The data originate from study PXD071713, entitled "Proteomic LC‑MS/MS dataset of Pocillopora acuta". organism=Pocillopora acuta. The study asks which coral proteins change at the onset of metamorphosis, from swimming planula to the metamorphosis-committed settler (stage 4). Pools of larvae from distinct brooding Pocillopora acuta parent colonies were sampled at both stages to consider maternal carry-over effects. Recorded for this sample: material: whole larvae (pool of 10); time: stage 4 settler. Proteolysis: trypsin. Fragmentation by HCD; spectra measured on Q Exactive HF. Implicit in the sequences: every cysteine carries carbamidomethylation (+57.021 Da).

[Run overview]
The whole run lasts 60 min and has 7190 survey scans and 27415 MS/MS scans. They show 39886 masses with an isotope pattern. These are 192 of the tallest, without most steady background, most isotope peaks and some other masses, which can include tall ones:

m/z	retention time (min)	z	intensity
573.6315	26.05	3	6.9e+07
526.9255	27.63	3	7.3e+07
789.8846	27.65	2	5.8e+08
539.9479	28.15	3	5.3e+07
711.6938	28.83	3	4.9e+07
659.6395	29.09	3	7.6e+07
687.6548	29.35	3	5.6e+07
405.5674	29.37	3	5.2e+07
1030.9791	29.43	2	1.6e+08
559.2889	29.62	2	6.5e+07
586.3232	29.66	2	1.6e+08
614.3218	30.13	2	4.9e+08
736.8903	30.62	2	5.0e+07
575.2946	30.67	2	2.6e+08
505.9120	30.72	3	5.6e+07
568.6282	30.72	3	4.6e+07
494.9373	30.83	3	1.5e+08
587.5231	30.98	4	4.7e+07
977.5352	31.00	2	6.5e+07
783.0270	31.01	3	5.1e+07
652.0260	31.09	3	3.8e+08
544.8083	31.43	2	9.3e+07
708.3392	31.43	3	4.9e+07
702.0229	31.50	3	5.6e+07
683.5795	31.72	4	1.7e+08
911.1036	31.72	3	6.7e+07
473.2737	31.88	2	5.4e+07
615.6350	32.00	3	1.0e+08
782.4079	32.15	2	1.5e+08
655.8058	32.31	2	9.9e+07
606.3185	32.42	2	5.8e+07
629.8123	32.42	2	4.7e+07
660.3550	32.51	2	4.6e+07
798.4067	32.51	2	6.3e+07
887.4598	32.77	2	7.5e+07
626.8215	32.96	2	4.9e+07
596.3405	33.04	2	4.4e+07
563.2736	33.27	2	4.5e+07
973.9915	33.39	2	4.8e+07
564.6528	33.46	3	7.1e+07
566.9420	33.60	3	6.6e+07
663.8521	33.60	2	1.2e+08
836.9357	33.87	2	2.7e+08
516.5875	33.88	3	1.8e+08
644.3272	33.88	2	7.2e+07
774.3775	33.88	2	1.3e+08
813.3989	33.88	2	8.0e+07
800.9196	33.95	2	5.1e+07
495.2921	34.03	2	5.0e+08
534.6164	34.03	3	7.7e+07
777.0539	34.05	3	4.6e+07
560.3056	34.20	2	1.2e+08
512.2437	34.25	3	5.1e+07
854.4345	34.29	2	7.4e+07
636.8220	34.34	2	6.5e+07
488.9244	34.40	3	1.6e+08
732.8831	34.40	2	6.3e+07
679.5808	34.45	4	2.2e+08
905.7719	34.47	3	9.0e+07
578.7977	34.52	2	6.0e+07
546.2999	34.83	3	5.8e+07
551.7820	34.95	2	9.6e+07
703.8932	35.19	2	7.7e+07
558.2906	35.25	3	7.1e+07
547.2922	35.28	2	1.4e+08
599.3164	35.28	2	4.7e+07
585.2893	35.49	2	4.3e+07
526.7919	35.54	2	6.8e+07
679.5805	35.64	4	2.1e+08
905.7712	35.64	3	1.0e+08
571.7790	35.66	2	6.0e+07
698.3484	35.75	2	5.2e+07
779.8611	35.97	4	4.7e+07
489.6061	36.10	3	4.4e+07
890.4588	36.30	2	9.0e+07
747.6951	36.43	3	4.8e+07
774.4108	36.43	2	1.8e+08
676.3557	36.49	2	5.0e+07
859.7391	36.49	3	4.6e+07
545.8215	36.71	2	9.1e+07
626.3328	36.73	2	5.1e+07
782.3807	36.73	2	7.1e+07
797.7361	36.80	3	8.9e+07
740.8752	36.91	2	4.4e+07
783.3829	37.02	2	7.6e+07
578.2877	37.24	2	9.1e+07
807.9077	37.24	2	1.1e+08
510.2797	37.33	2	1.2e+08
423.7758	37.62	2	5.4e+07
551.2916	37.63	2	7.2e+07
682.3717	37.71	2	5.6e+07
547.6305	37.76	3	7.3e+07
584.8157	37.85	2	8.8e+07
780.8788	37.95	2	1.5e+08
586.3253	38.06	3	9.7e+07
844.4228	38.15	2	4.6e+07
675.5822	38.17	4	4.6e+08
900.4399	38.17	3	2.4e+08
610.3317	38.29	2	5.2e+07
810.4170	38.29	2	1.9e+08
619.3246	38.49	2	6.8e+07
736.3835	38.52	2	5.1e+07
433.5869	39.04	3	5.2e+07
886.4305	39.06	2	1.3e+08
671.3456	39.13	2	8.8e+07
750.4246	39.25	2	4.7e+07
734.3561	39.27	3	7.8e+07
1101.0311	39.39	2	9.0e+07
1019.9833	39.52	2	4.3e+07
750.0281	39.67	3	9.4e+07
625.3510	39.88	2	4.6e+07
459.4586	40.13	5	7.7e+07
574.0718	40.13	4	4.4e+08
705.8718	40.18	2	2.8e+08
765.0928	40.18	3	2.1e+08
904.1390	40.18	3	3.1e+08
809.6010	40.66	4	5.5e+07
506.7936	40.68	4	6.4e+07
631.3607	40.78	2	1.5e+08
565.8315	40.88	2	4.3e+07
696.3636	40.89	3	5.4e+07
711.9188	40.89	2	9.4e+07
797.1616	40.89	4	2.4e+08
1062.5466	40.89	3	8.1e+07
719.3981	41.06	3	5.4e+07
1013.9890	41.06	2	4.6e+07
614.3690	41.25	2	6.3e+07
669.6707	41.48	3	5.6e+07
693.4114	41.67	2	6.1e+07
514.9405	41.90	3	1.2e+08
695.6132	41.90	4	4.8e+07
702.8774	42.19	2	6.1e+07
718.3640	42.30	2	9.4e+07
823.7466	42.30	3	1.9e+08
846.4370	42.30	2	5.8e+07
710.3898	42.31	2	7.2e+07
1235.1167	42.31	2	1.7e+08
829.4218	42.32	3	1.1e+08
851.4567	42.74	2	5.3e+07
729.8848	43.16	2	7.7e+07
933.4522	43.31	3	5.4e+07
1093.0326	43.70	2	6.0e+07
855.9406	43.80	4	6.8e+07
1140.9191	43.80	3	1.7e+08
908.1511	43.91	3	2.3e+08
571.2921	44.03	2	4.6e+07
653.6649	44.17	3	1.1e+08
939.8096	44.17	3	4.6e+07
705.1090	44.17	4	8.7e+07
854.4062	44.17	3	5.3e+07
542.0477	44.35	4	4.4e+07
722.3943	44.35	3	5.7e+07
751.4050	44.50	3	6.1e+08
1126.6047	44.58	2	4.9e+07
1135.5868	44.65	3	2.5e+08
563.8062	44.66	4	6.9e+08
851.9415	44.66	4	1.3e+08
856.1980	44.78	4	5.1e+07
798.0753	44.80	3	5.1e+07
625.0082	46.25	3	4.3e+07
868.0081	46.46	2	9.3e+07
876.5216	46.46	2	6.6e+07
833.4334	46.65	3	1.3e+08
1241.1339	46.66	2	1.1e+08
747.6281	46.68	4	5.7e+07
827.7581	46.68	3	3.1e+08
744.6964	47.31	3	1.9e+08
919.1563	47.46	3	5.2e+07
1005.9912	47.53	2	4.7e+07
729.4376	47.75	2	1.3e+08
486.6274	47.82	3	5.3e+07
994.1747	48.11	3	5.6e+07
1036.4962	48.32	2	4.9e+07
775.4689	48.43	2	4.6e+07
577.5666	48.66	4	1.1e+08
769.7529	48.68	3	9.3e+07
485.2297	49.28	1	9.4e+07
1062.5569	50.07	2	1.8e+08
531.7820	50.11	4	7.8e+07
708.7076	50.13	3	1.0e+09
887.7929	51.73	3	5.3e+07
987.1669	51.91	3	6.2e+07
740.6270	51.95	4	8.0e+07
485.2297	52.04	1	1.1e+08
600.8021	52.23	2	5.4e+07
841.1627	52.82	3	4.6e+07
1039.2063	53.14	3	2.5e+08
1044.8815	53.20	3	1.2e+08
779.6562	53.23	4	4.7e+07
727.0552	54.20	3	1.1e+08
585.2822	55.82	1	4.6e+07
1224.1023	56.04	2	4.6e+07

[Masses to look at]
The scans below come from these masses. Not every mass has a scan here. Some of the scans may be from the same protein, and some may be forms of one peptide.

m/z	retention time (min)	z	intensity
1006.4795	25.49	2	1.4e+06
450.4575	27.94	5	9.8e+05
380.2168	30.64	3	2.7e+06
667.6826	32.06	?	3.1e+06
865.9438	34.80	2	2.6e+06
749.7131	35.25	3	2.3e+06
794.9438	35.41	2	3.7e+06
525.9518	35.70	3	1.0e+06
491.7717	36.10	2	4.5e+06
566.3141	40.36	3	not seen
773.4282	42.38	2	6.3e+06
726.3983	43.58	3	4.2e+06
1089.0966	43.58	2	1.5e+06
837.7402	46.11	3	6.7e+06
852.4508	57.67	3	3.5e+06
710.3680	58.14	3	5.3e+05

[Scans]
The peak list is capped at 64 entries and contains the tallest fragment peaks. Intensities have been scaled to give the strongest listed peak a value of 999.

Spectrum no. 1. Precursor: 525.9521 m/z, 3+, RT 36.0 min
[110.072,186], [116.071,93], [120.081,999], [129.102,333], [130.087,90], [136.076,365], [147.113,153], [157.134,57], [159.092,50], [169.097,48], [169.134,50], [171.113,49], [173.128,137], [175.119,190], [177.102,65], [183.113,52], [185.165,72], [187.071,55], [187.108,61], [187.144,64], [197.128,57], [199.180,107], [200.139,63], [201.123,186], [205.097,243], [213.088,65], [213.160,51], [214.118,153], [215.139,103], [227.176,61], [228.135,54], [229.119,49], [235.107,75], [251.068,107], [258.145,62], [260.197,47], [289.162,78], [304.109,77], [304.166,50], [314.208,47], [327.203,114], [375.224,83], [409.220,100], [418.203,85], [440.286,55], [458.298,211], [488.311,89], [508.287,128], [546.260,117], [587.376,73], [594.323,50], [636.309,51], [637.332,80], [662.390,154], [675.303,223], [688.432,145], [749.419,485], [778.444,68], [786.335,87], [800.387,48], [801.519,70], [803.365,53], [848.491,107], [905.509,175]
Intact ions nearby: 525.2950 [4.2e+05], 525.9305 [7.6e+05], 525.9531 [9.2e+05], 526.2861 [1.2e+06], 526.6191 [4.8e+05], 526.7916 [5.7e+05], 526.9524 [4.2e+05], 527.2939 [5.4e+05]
Assignments:
- 147.113: y1
- 375.224: y3
- 488.311: y4
- 587.376: y5
- 688.432: y6
- 801.519: y7
- 130.087: y1-NH3
- 129.102: a2
- 258.145: a3
Call: VGESTETALTVLVEK
Est. probability: 0.90
From: Small ribosomal subunit protein uS10 (PMEA_00025312, A0AAU9XKU8, Pocillopora meandrina)
Probable co-eluting peptide: FGVSGFPTLK, 2+, precursor 526.79. Ions: b2 205.097, y2 260.197, b3 304.166, y4 458.298, y6 662.390, y7 749.419, y8 848.491, y9 905.509

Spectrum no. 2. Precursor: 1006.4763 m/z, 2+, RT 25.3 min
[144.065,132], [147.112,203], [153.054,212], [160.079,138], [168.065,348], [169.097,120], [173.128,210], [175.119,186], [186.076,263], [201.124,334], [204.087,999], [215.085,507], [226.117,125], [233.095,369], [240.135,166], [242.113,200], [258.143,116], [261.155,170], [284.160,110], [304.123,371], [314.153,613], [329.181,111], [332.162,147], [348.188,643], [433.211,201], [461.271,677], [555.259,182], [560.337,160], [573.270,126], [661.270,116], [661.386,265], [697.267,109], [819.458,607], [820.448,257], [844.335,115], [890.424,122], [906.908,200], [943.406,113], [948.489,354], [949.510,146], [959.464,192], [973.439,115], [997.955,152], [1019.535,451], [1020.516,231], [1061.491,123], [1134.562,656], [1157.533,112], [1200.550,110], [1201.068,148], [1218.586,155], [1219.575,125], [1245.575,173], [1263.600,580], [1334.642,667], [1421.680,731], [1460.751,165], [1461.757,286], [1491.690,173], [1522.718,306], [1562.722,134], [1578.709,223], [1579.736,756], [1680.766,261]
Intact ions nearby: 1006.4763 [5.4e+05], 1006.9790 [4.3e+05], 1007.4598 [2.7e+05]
Assignments:
- 147.112: y1
- 261.155: y2
- 348.188: y3
- 461.271: y4
- 560.337: y5
- 661.386: y6
- 819.458: y8
- 948.489: y9
- 1019.535: y10
- 1134.562: y11
- 1263.600: y12
- 1334.642: y13
- 1421.680: y14
- 1522.718: y15
- 1579.736: y16
- 890.424: y18²⁺
- 233.095: b2
- 332.162: b3
- 433.211: b4
- 1562.722: y16-NH3
- 215.085: b2-H2O
- 314.153: b3-H2O
- 573.270: b6-H2O
- 997.955: precursor-NH3²⁺
- 173.128: internal TV-CO
- 201.124: internal TV
- 240.135: internal VTG-H2O
- 258.143: internal VTG
Call: MTVTGTSAEDAEGTTVLSNK
Est. probability: 0.99
From: Dolichyl-diphosphooligosaccharide--protein glycosyltransferase subunit 2 (pdam_00014137, A0A3M6UMH3, Pocillopora damicornis)

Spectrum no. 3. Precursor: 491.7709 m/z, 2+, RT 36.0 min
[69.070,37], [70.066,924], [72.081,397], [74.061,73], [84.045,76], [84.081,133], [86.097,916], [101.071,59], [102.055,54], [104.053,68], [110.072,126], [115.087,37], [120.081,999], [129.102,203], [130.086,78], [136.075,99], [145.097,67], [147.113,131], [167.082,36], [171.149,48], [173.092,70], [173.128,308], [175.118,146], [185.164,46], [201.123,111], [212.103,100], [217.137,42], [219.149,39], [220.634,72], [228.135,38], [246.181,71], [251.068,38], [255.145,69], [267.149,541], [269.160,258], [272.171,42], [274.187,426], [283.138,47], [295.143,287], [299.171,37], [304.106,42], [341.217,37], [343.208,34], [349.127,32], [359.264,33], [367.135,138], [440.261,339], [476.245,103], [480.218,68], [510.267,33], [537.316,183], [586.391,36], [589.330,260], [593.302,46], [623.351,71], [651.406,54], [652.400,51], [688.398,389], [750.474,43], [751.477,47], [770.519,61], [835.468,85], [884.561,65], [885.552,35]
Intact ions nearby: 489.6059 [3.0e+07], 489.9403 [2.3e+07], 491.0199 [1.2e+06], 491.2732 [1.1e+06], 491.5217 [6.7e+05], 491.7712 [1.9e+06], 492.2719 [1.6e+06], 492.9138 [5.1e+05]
Assignments:
- 175.118: y1
- 274.187: y2
- 476.245: y4
- 589.330: y5
- 688.398: y6
- 835.468: y7
- 295.143: b2
- 267.149: a2
- 173.128: internal LS-CO
- 201.123: internal LS
- 72.081: V immonium
- 86.097: L/I immonium
- 120.081: F immonium
Call: FFVLSDVR
Est. probability: 0.99
From: Small ribosomal subunit protein uS10 (PMEA_00025312, A0AAU9XKU8, Pocillopora meandrina)

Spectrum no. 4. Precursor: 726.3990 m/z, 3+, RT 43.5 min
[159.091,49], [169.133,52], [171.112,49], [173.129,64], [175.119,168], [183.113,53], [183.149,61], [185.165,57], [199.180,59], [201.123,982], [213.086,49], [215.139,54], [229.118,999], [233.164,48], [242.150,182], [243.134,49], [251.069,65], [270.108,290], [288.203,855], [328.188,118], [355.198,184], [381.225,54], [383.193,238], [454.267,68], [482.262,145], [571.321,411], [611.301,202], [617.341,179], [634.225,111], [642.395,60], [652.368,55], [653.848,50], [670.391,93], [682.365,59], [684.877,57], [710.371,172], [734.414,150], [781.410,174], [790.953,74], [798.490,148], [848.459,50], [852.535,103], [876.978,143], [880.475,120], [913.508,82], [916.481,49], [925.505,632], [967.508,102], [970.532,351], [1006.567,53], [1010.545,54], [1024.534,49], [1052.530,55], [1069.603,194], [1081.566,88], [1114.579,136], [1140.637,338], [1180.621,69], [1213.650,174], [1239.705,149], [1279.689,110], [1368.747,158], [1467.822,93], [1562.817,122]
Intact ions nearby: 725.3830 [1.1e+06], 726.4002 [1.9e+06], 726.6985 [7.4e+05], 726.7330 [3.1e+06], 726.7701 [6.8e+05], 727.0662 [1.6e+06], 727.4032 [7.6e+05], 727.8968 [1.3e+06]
Assignments:
- 175.119: y1
- 288.203: y2
- 571.321: y5
- 670.391: y6
- 798.490: y7
- 913.508: y8
- 970.532: y9
- 1069.603: y10
- 1140.637: y11
- 1239.705: y12
- 1368.747: y13
- 684.877: y13²⁺
- 1467.822: y14
- 734.414: y14²⁺
- 790.953: y15²⁺
- 848.459: y16²⁺
- 876.978: y17²⁺
- 925.505: y18²⁺
- 617.341: y18³⁺
- 229.118: b2
- 328.188: b3
- 482.262: b5
- 710.371: b7
- 201.123: a2
- 454.267: a5
- 171.112: internal VA
- 270.108: internal PGD
- 383.193: internal PGDI
- 611.301: internal PGDIVE
Call: DLVPGDIVEVAVGDKVPADIR
Est. probability: 0.99
From: Small ribosomal subunit protein uS10 (PMEA_00025312, A0AAU9XKU8, Pocillopora meandrina)

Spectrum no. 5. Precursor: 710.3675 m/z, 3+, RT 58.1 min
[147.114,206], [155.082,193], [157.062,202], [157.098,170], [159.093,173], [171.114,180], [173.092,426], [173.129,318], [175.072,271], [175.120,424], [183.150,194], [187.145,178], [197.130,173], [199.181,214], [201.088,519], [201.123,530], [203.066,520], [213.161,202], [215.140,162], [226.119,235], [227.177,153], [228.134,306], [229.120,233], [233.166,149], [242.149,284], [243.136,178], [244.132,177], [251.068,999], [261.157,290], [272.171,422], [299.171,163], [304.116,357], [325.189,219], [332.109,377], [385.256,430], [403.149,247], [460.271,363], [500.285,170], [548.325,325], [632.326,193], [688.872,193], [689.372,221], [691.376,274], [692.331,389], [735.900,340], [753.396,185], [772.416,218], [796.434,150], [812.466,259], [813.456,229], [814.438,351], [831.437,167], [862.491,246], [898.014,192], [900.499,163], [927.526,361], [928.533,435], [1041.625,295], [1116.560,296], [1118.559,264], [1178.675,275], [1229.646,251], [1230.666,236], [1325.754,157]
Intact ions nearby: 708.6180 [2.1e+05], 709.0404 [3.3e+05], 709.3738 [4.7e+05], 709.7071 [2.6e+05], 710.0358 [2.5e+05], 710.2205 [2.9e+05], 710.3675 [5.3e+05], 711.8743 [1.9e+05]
Assignments:
- 147.114: y1
- 261.157: y2
- 772.416: y6
- 1116.560: y9
- 1229.646: y10
- 735.900: y13²⁺
- 201.088: b2
- 244.132: y2-NH3
- 173.092: a2
Call: AEENTIGAILCAIHQFVNK isolated at M+1
Est. probability: 0.85
From: PLAT domain-containing protein (pdam_00000724, A0A3M6TVE9, Pocillopora damicornis)

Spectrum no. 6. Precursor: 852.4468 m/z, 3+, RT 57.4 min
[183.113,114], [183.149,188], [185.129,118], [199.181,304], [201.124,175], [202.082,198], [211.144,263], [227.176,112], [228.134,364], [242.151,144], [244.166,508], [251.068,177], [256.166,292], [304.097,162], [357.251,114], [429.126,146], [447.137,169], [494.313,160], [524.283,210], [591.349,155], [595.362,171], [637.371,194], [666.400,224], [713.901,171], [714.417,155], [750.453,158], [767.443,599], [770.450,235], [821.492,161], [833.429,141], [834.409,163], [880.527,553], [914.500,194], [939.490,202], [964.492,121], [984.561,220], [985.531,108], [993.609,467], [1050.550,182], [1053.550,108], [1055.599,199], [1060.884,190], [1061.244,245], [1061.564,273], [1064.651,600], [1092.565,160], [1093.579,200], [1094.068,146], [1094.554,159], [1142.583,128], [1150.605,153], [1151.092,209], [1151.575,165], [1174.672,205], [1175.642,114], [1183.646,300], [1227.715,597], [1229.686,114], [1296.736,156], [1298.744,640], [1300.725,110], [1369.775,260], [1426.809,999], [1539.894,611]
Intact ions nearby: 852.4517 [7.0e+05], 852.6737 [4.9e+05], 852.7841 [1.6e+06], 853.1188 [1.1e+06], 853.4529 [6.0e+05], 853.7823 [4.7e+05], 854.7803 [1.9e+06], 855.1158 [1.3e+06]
Assignments:
- 244.166: y2
- 357.251: y3
- 494.313: y4
- 595.362: y5
- 666.400: y6
- 767.443: y7
- 880.527: y8
- 993.609: y9
- 1064.651: y10
- 1227.715: y11
- 1298.744: y12
- 1369.775: y13
- 1426.809: y14
- 713.901: y14²⁺
- 1539.894: y15
- 770.450: y15²⁺
- 1093.579: y21²⁺
- 1150.605: y22²⁺
- 256.166: b3
- 183.113: internal SI-H2O
- 183.149: internal LP-CO
- 185.129: internal AI
- 199.181: internal IL-CO
- 201.124: internal SI
- 202.082: internal NS
- 211.144: internal LP
- 227.176: internal IL
- 228.134: internal IN
- 242.151: internal LGA
- 447.137: internal SDED
Call: AAINSDEDSILGAAYALLTATHLPK
Est. probability: 0.99
From: Dolichyl-diphosphooligosaccharide--protein glycosyltransferase subunit 2 (pdam_00014137, A0A3M6UMH3, Pocillopora damicornis)

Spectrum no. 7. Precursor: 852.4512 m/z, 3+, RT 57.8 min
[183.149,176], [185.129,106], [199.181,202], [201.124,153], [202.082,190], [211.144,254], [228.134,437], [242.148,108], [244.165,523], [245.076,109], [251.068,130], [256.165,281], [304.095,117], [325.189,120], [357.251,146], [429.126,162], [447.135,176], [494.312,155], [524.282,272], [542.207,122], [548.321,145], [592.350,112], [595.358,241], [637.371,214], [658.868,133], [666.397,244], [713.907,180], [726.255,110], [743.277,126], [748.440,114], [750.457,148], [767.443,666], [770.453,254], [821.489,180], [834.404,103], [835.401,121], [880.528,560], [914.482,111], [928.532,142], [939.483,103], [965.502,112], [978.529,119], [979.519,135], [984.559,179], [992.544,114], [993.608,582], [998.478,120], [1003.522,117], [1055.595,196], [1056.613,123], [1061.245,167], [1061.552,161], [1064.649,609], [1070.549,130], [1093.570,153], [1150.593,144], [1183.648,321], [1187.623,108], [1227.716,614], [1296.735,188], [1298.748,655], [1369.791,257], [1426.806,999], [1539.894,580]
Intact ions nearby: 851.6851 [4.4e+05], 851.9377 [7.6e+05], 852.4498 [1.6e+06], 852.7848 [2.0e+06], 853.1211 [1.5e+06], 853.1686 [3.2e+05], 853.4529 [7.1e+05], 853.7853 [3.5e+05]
The same precursor as scan 6 and at about the same time. The peaks in common include scan 6's y12, y13, y14, y14²⁺, y15, y15²⁺, y21²⁺ and y22²⁺.
Assignments:
- 244.165: y2
- 357.251: y3
- 494.312: y4
- 595.358: y5
- 666.397: y6
- 767.443: y7
- 880.528: y8
- 993.608: y9
- 1064.649: y10
- 1227.716: y11
- 1298.748: y12
- 1369.791: y13
- 1426.806: y14
- 713.907: y14²⁺
- 1539.894: y15
- 770.453: y15²⁺
- 992.544: y19²⁺
- 1093.570: y21²⁺
- 1150.593: y22²⁺
- 256.165: b3
- 325.189: y6-NH3²⁺
- 183.149: internal LP-CO
- 185.129: internal AI
- 201.124: internal SI
- 202.082: internal NS
- 211.144: internal LP
- 228.134: internal IN
- 242.148: internal LGA
- 245.076: internal DE
- 447.135: internal SDED
Call: AAINSDEDSILGAAYALLTATHLPK
Est. probability: 0.99
From: Dolichyl-diphosphooligosaccharide--protein glycosyltransferase subunit 2 (pdam_00014137, A0A3M6UMH3, Pocillopora damicornis)

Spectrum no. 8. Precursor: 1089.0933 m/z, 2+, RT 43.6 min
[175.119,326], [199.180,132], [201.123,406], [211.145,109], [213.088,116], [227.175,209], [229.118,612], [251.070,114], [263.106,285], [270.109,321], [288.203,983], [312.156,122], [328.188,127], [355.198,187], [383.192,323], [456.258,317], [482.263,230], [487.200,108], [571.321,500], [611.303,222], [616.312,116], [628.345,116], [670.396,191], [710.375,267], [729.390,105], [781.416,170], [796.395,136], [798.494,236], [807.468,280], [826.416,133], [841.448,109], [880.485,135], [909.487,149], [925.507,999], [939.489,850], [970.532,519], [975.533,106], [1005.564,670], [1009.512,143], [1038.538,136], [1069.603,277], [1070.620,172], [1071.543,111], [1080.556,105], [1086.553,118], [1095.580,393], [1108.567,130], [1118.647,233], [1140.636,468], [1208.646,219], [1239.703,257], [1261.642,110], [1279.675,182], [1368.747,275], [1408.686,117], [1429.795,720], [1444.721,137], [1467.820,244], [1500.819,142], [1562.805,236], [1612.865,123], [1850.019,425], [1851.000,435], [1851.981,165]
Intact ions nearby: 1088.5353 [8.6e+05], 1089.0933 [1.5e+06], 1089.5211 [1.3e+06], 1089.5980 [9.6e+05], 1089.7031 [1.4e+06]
Same neutral mass as scan 4, at another charge and at about the same time. Recurring here: that scan's y7, y9, y10, y11, y12, y13, y14 and y18²⁺.
Assignments:
- 175.119: y1
- 288.203: y2
- 571.321: y5
- 670.396: y6
- 798.494: y7
- 970.532: y9
- 1069.603: y10
- 1140.636: y11
- 1239.703: y12
- 1368.747: y13
- 1467.820: y14
- 1850.019: y18
- 925.507: y18²⁺
- 229.118: b2
- 328.188: b3
- 482.263: b5
- 710.375: b7
- 456.258: y4-H2O
- 201.123: a2
- 270.109: internal PGD
- 383.192: internal PGDI
- 611.303: internal PGDIVE
Call: DLVPGDIVEVAVGDKVPADIR
Est. probability: 0.99
From: Small ribosomal subunit protein uS10 (PMEA_00025312, A0AAU9XKU8, Pocillopora meandrina)

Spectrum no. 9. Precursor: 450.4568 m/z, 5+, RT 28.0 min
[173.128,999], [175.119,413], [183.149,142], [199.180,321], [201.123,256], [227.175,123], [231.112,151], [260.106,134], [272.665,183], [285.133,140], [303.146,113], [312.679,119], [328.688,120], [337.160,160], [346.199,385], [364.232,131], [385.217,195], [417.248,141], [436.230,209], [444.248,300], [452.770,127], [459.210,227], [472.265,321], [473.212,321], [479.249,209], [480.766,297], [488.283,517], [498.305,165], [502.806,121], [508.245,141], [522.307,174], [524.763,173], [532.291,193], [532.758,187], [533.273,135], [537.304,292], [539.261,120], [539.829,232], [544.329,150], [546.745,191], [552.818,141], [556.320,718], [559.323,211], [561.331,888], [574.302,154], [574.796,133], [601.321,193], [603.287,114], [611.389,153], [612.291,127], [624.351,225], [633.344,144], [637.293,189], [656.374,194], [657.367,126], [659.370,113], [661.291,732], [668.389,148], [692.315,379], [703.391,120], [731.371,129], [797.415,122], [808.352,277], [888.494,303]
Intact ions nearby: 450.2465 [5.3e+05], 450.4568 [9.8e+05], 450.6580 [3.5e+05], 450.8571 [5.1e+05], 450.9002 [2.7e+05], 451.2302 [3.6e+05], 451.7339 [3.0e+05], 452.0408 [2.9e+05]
Assignments:
- 175.119: y1
- 556.320: y5
- 659.370: y11²⁺
- 472.265: y12³⁺
- 227.175: b2
- 364.232: b3
- 624.351: b5
- 312.679: b5²⁺
- 385.217: y3-NH3
- 703.391: b6-H2O
- 199.180: a2
Call: LLHYPPLPDKYNIKPGQVR
Est. probability: 0.90
From: Fe2OG dioxygenase domain-containing protein (pdam_00000618, A0A3M6TYJ4, Pocillopora damicornis)

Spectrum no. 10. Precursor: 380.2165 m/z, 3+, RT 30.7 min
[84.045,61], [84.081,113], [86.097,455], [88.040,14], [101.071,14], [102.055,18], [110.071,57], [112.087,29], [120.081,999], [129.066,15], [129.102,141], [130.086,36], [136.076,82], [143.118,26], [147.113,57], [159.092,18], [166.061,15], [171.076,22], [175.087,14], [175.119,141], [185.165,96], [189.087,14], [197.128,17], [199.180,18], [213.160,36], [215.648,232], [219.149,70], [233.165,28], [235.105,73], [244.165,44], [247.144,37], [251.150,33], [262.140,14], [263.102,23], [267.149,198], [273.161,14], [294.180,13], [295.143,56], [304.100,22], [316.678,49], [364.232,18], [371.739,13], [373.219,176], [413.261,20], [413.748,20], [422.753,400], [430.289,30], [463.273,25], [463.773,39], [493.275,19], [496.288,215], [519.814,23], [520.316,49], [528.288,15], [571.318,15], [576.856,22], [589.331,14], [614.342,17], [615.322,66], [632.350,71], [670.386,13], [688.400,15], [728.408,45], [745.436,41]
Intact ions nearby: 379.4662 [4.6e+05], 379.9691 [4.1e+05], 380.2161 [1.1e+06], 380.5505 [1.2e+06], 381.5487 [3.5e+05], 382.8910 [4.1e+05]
Relative to scan 3, the neutral mass is about 156.10 Da heavier. Shared peaks include scan 3's b2 and y1. Shifted by that mass: scan 3's y2 to 430.289 (y3 here), y4 to 632.350 (y5 here), y5 to 745.436 (y6 here).
Assignments:
- 175.119: y1
- 430.289: y3
- 215.648: y3²⁺
- 273.161: y4²⁺
- 632.350: y5
- 316.678: y5²⁺
- 745.436: y6
- 373.219: y6²⁺
- 422.753: y7²⁺
- 496.288: y8²⁺
- 295.143: b2
- 413.261: y3-NH3
- 528.288: y4-NH3
- 614.342: y5-H2O
- 615.322: y5-NH3
- 728.408: y6-NH3
- 413.748: y7-H2O²⁺
- 267.149: a2
- 185.165: internal VL-CO
- 213.160: internal VL
- 219.149: internal FV-CO
- 247.144: internal FV
- 86.097: L/I immonium
- 88.040: D immonium
- 112.087: R-NH3 immonium
- 120.081: F immonium
Call: FFVLSDVRR
Est. probability: 0.99
From: Small ribosomal subunit protein uS10 (PMEA_00025312, A0AAU9XKU8, Pocillopora meandrina)

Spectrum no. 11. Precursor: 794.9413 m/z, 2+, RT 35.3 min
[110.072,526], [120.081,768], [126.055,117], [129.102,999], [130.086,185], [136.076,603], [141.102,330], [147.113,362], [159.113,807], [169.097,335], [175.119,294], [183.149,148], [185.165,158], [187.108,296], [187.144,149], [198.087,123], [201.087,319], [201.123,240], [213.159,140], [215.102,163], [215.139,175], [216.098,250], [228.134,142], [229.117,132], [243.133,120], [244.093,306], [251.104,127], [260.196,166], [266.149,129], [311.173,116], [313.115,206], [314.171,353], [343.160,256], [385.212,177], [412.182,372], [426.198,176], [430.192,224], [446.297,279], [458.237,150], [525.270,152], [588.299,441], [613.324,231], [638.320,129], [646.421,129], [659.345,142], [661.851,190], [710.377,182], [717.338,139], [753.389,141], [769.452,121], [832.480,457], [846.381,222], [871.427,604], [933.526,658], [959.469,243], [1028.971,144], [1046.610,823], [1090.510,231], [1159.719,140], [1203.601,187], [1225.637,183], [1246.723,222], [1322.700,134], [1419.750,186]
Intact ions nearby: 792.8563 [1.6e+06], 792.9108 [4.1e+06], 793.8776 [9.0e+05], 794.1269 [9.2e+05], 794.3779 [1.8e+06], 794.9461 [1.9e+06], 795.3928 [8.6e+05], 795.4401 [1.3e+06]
Assignments:
- 147.113: y1
- 260.196: y2
- 446.297: y4
- 832.480: y8
- 933.526: y9
- 1046.610: y10
- 1246.723: y12
- 215.102: b2
- 343.160: b3
- 430.192: b4
- 129.102: y1-H2O
- 130.086: y1-NH3
- 412.182: b4-H2O
- 525.270: b5-H2O
- 187.108: a2
Call: VDQSILTGESISVIK
Est. probability: 0.99
From: Small ribosomal subunit protein uS10 (PMEA_00025312, A0AAU9XKU8, Pocillopora meandrina)

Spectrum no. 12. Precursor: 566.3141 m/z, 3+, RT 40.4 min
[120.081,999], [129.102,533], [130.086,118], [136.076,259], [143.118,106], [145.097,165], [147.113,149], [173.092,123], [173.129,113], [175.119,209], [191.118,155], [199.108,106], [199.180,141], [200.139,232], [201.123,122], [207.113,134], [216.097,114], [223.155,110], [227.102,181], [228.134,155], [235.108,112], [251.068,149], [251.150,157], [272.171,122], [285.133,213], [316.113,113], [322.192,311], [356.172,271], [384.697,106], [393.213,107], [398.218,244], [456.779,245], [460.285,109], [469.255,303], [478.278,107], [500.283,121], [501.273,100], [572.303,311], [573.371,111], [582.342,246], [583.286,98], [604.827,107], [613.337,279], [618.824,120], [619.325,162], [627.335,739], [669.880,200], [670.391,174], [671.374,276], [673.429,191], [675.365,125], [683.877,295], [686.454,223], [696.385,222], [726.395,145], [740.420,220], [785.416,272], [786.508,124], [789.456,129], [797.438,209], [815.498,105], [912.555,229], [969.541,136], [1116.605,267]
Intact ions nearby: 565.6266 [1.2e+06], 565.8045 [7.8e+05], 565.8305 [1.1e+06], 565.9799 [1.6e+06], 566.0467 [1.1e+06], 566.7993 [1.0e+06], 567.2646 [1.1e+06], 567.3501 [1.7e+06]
Assignments:
- 175.119: y1
- 272.171: y2
- 500.283: y4
- 1116.605: y9
- 627.335: y10²⁺
- 618.824: y10-NH3²⁺
- 619.325: y10-NH3²⁺ 13C
Call: TLLN(deam)HVM(ox)TRIDIPR isolated at M+1
Est. probability: 0.20
Not ruled out: TLLNHVM(ox)TRIDIPR isolated at M+2 0.15; AKMAGVISRSAYLEAK isolated at M+2 0.15
From: Fibrinogen C-terminal domain-containing protein (PMEA_00016333, A0AAU9VP45, Pocillopora meandrina), if the peptide is right

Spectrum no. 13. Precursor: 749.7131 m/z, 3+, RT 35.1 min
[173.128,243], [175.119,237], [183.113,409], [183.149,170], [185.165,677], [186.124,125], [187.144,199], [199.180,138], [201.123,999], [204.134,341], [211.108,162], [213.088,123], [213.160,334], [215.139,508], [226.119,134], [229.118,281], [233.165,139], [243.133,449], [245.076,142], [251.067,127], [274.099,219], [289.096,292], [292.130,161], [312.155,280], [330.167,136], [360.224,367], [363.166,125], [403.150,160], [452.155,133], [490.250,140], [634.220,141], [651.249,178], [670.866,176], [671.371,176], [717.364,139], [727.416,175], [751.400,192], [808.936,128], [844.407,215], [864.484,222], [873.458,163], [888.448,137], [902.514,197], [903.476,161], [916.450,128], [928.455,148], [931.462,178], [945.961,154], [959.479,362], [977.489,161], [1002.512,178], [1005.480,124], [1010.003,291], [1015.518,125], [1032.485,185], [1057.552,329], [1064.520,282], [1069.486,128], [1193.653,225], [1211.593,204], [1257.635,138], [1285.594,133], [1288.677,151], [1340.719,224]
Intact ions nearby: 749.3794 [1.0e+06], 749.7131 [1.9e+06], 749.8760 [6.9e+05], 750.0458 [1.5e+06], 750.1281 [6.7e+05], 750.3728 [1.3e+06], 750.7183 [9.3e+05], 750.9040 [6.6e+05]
Assignments:
- 1288.677: y11
- 888.448: y16²⁺
- 945.961: y17²⁺
- 1002.512: y18²⁺
- 243.133: b2
- 1257.635: b12
- 844.407: y7-NH3
- 977.489: b18-NH3²⁺
- 215.139: a2
Call: LEIDESATVADLKNQLETEK isolated at M+1
Est. probability: 0.50
From: UV excision repair protein RAD23 (pdam_00005915, A0A3M6TBG0, Pocillopora damicornis), if the peptide is right

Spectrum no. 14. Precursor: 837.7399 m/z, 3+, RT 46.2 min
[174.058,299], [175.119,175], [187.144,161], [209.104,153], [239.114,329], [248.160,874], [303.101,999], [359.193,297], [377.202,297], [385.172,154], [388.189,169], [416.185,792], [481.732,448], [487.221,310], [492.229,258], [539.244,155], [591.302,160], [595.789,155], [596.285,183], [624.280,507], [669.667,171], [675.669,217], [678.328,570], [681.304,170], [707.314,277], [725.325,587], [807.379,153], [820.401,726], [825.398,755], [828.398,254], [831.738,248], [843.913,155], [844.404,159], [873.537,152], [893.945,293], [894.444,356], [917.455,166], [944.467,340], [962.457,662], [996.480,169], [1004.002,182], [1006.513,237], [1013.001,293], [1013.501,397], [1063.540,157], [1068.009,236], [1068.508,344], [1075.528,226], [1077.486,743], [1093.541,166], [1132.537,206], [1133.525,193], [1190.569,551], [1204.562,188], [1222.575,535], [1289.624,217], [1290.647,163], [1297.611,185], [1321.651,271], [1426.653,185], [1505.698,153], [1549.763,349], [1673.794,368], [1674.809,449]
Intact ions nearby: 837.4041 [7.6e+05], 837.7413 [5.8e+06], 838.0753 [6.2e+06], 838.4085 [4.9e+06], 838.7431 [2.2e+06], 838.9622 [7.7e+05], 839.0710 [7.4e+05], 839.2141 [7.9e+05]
Assignments:
- 248.160: y2
- 377.202: y3
- 492.229: y4
- 591.302: y5
- 678.328: y6
- 825.398: y7
- 962.457: y8
- 481.732: y8²⁺
- 1077.486: y9
- 539.244: y9²⁺
- 1190.569: y10
- 595.789: y10²⁺
- 1289.624: y11
- 1505.698: y13
- 1673.794: y15
- 893.945: y16²⁺
- 944.467: y17²⁺
- 1013.001: y18²⁺
- 174.058: b1
- 303.101: b2
- 416.185: b3
- 487.221: b4
- 624.280: b5
- 725.325: b6
- 1006.513: b9
- 1093.541: b10
- 1222.575: b11
- 1321.651: b12
- 1549.763: b14
- 843.913: b15²⁺
- 917.455: b16²⁺
- 1068.009: b19²⁺
- 1132.537: b20²⁺
- 359.193: y3-H2O
- 807.379: y7-H2O
- 828.398: y15-H2O²⁺
- 1004.002: y18-H2O²⁺
- 707.314: b6-H2O
- 820.401: b7-H2O
- 1075.528: b10-H2O
- 1204.562: b11-H2O
- 388.189: a3
- 596.285: a5
- 831.738: precursor-H2O³⁺
- 209.104: internal AH
- 239.114: internal HT
- 385.172: internal PASE
- 894.444: y16²⁺ 13C
- 1013.501: y18²⁺ 13C
- 1068.508: b19²⁺ 13C
- 1674.809: y15 13C
Call: (ac)-MELAHTLPASEVLDHFSVDETK
Est. probability: 0.99
From: Small ribosomal subunit protein uS10 (PMEA_00025312, A0AAU9XKU8, Pocillopora meandrina)

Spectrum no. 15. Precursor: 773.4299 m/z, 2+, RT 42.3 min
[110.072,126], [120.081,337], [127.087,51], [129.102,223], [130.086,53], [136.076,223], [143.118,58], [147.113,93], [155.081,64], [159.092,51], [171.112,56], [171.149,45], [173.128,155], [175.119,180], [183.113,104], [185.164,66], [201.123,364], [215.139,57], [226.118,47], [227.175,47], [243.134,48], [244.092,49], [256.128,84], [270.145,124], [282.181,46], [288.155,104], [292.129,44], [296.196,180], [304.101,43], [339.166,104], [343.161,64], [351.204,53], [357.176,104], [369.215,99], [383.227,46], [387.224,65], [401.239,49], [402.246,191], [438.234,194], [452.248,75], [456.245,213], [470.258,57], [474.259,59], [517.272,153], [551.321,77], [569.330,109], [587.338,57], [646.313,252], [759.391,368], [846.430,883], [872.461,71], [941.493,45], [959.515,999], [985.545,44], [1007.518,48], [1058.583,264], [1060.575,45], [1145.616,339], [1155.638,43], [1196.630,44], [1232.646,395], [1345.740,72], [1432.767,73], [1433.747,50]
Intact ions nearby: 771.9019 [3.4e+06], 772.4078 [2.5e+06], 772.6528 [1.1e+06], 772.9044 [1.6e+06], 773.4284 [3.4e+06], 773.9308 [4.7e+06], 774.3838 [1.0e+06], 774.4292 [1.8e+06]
Assignments:
- 175.119: y1
- 402.246: y3
- 517.272: y4
- 646.313: y5
- 759.391: y6
- 846.430: y7
- 959.515: y8
- 1058.583: y9
- 1145.616: y10
- 1232.646: y11
- 1345.740: y12
- 1432.767: y13
- 201.123: b2
- 401.239: b4
- 587.338: b6
- 183.113: b2-H2O
- 296.196: b3-H2O
- 383.227: b4-H2O
- 470.258: b5-H2O
- 569.330: b6-H2O
- 173.128: a2
- 215.139: internal IE-CO
- 243.134: internal IE
- 244.092: internal DQ
- 270.145: internal SLS-H2O
- 288.155: internal SLS
- 343.161: internal DQV
- 387.224: internal LSSV
Call: ISLSSVLSIEDQVR
Est. probability: 0.99
From: Dolichyl-diphosphooligosaccharide--protein glycosyltransferase subunit 2 (pdam_00014137, A0A3M6UMH3, Pocillopora damicornis)

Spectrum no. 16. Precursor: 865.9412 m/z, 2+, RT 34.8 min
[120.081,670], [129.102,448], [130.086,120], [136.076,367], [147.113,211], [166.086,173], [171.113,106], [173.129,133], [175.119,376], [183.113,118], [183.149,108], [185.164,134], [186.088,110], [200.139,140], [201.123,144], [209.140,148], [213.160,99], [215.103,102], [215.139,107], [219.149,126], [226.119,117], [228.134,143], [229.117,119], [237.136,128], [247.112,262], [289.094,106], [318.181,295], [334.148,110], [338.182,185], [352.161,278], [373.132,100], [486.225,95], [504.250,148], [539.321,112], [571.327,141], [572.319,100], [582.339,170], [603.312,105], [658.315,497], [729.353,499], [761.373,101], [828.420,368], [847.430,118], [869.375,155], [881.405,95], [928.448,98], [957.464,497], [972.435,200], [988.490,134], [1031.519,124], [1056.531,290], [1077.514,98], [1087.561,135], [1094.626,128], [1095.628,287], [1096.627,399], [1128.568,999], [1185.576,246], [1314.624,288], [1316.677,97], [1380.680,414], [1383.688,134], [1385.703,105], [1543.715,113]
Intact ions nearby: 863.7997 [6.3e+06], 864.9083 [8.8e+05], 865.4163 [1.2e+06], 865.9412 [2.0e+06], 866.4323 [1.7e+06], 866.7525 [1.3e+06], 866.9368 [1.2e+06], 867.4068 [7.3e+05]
Assignments:
- 175.119: y1
- 658.315: y6
- 729.353: y7
- 828.420: y8
- 957.464: y9
- 1056.531: y10
- 1185.576: y11
- 1314.624: y12
- 171.113: b2
- 318.181: b3
- 1543.715: y14-NH3
- 120.081: F immonium
Call: GIFVEEVEVAPAEADR
Est. probability: 0.90
From: PLAT domain-containing protein (pdam_00000724, A0A3M6TVE9, Pocillopora damicornis)

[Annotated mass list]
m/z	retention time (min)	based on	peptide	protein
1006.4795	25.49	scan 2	MTVTGTSAEDAEGTTVLSNK	Dolichyl-diphosphooligosaccharide--protein glycosyltransferase subunit 2 (A0A3M6UMH3)
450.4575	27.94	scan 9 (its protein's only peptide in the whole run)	LLHYPPLPDKYNIKPGQVR	Fe2OG dioxygenase domain-containing protein (A0A3M6TYJ4) (rests on one peptide)
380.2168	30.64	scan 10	FFVLSDVRR	Small ribosomal subunit protein uS10 (A0AAU9XKU8)
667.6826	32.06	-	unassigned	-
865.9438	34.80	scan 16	GIFVEEVEVAPAEADR	PLAT domain-containing protein (A0A3M6TVE9)
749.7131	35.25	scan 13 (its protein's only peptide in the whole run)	LEIDESATVADLKNQLETEK isolated at M+1 (uncertain)	UV excision repair protein RAD23 (A0A3M6TBG0), if the peptide is right (rests on one peptide)
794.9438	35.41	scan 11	VDQSILTGESISVIK	Small ribosomal subunit protein uS10 (A0AAU9XKU8)
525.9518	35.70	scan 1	VGESTETALTVLVEK	Small ribosomal subunit protein uS10 (A0AAU9XKU8)
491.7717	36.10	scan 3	FFVLSDVR	Small ribosomal subunit protein uS10 (A0AAU9XKU8)
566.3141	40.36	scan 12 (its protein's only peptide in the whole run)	TLLN(deam)HVM(ox)TRIDIPR isolated at M+1 (only a guess)	Fibrinogen C-terminal domain-containing protein (A0AAU9VP45), if the peptide is right (rests on one peptide)
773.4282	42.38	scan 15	ISLSSVLSIEDQVR	Dolichyl-diphosphooligosaccharide--protein glycosyltransferase subunit 2 (A0A3M6UMH3)
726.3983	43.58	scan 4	DLVPGDIVEVAVGDKVPADIR	Small ribosomal subunit protein uS10 (A0AAU9XKU8)
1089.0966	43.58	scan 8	DLVPGDIVEVAVGDKVPADIR	Small ribosomal subunit protein uS10 (A0AAU9XKU8)
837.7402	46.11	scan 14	(ac)-MELAHTLPASEVLDHFSVDETK	Small ribosomal subunit protein uS10 (A0AAU9XKU8)
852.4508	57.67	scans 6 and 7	AAINSDEDSILGAAYALLTATHLPK	Dolichyl-diphosphooligosaccharide--protein glycosyltransferase subunit 2 (A0A3M6UMH3)
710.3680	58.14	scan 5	AEENTIGAILCAIHQFVNK isolated at M+1	PLAT domain-containing protein (A0A3M6TVE9)

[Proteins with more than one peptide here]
- Scans 1, 3, 4, 8, 10, 11 and 14: 6 peptides of Small ribosomal subunit protein uS10 (PMEA_00025312, A0AAU9XKU8, Pocillopora meandrina). These scans cover residues 125-146, 262-282, 293-307, 484-492 and 555-569 of its 1122 residues.
- Scans 2, 6, 7 and 15: 3 peptides of Dolichyl-diphosphooligosaccharide--protein glycosyltransferase subunit 2 (pdam_00014137, A0A3M6UMH3, Pocillopora damicornis). These scans cover residues 21-34, 130-154 and 265-284 of its 621 residues.
- Scans 5 and 16: 2 peptides of PLAT domain-containing protein (pdam_00000724, A0A3M6TVE9, Pocillopora damicornis). These scans cover residues 519-534 and 1652-1670 of its 1891 residues.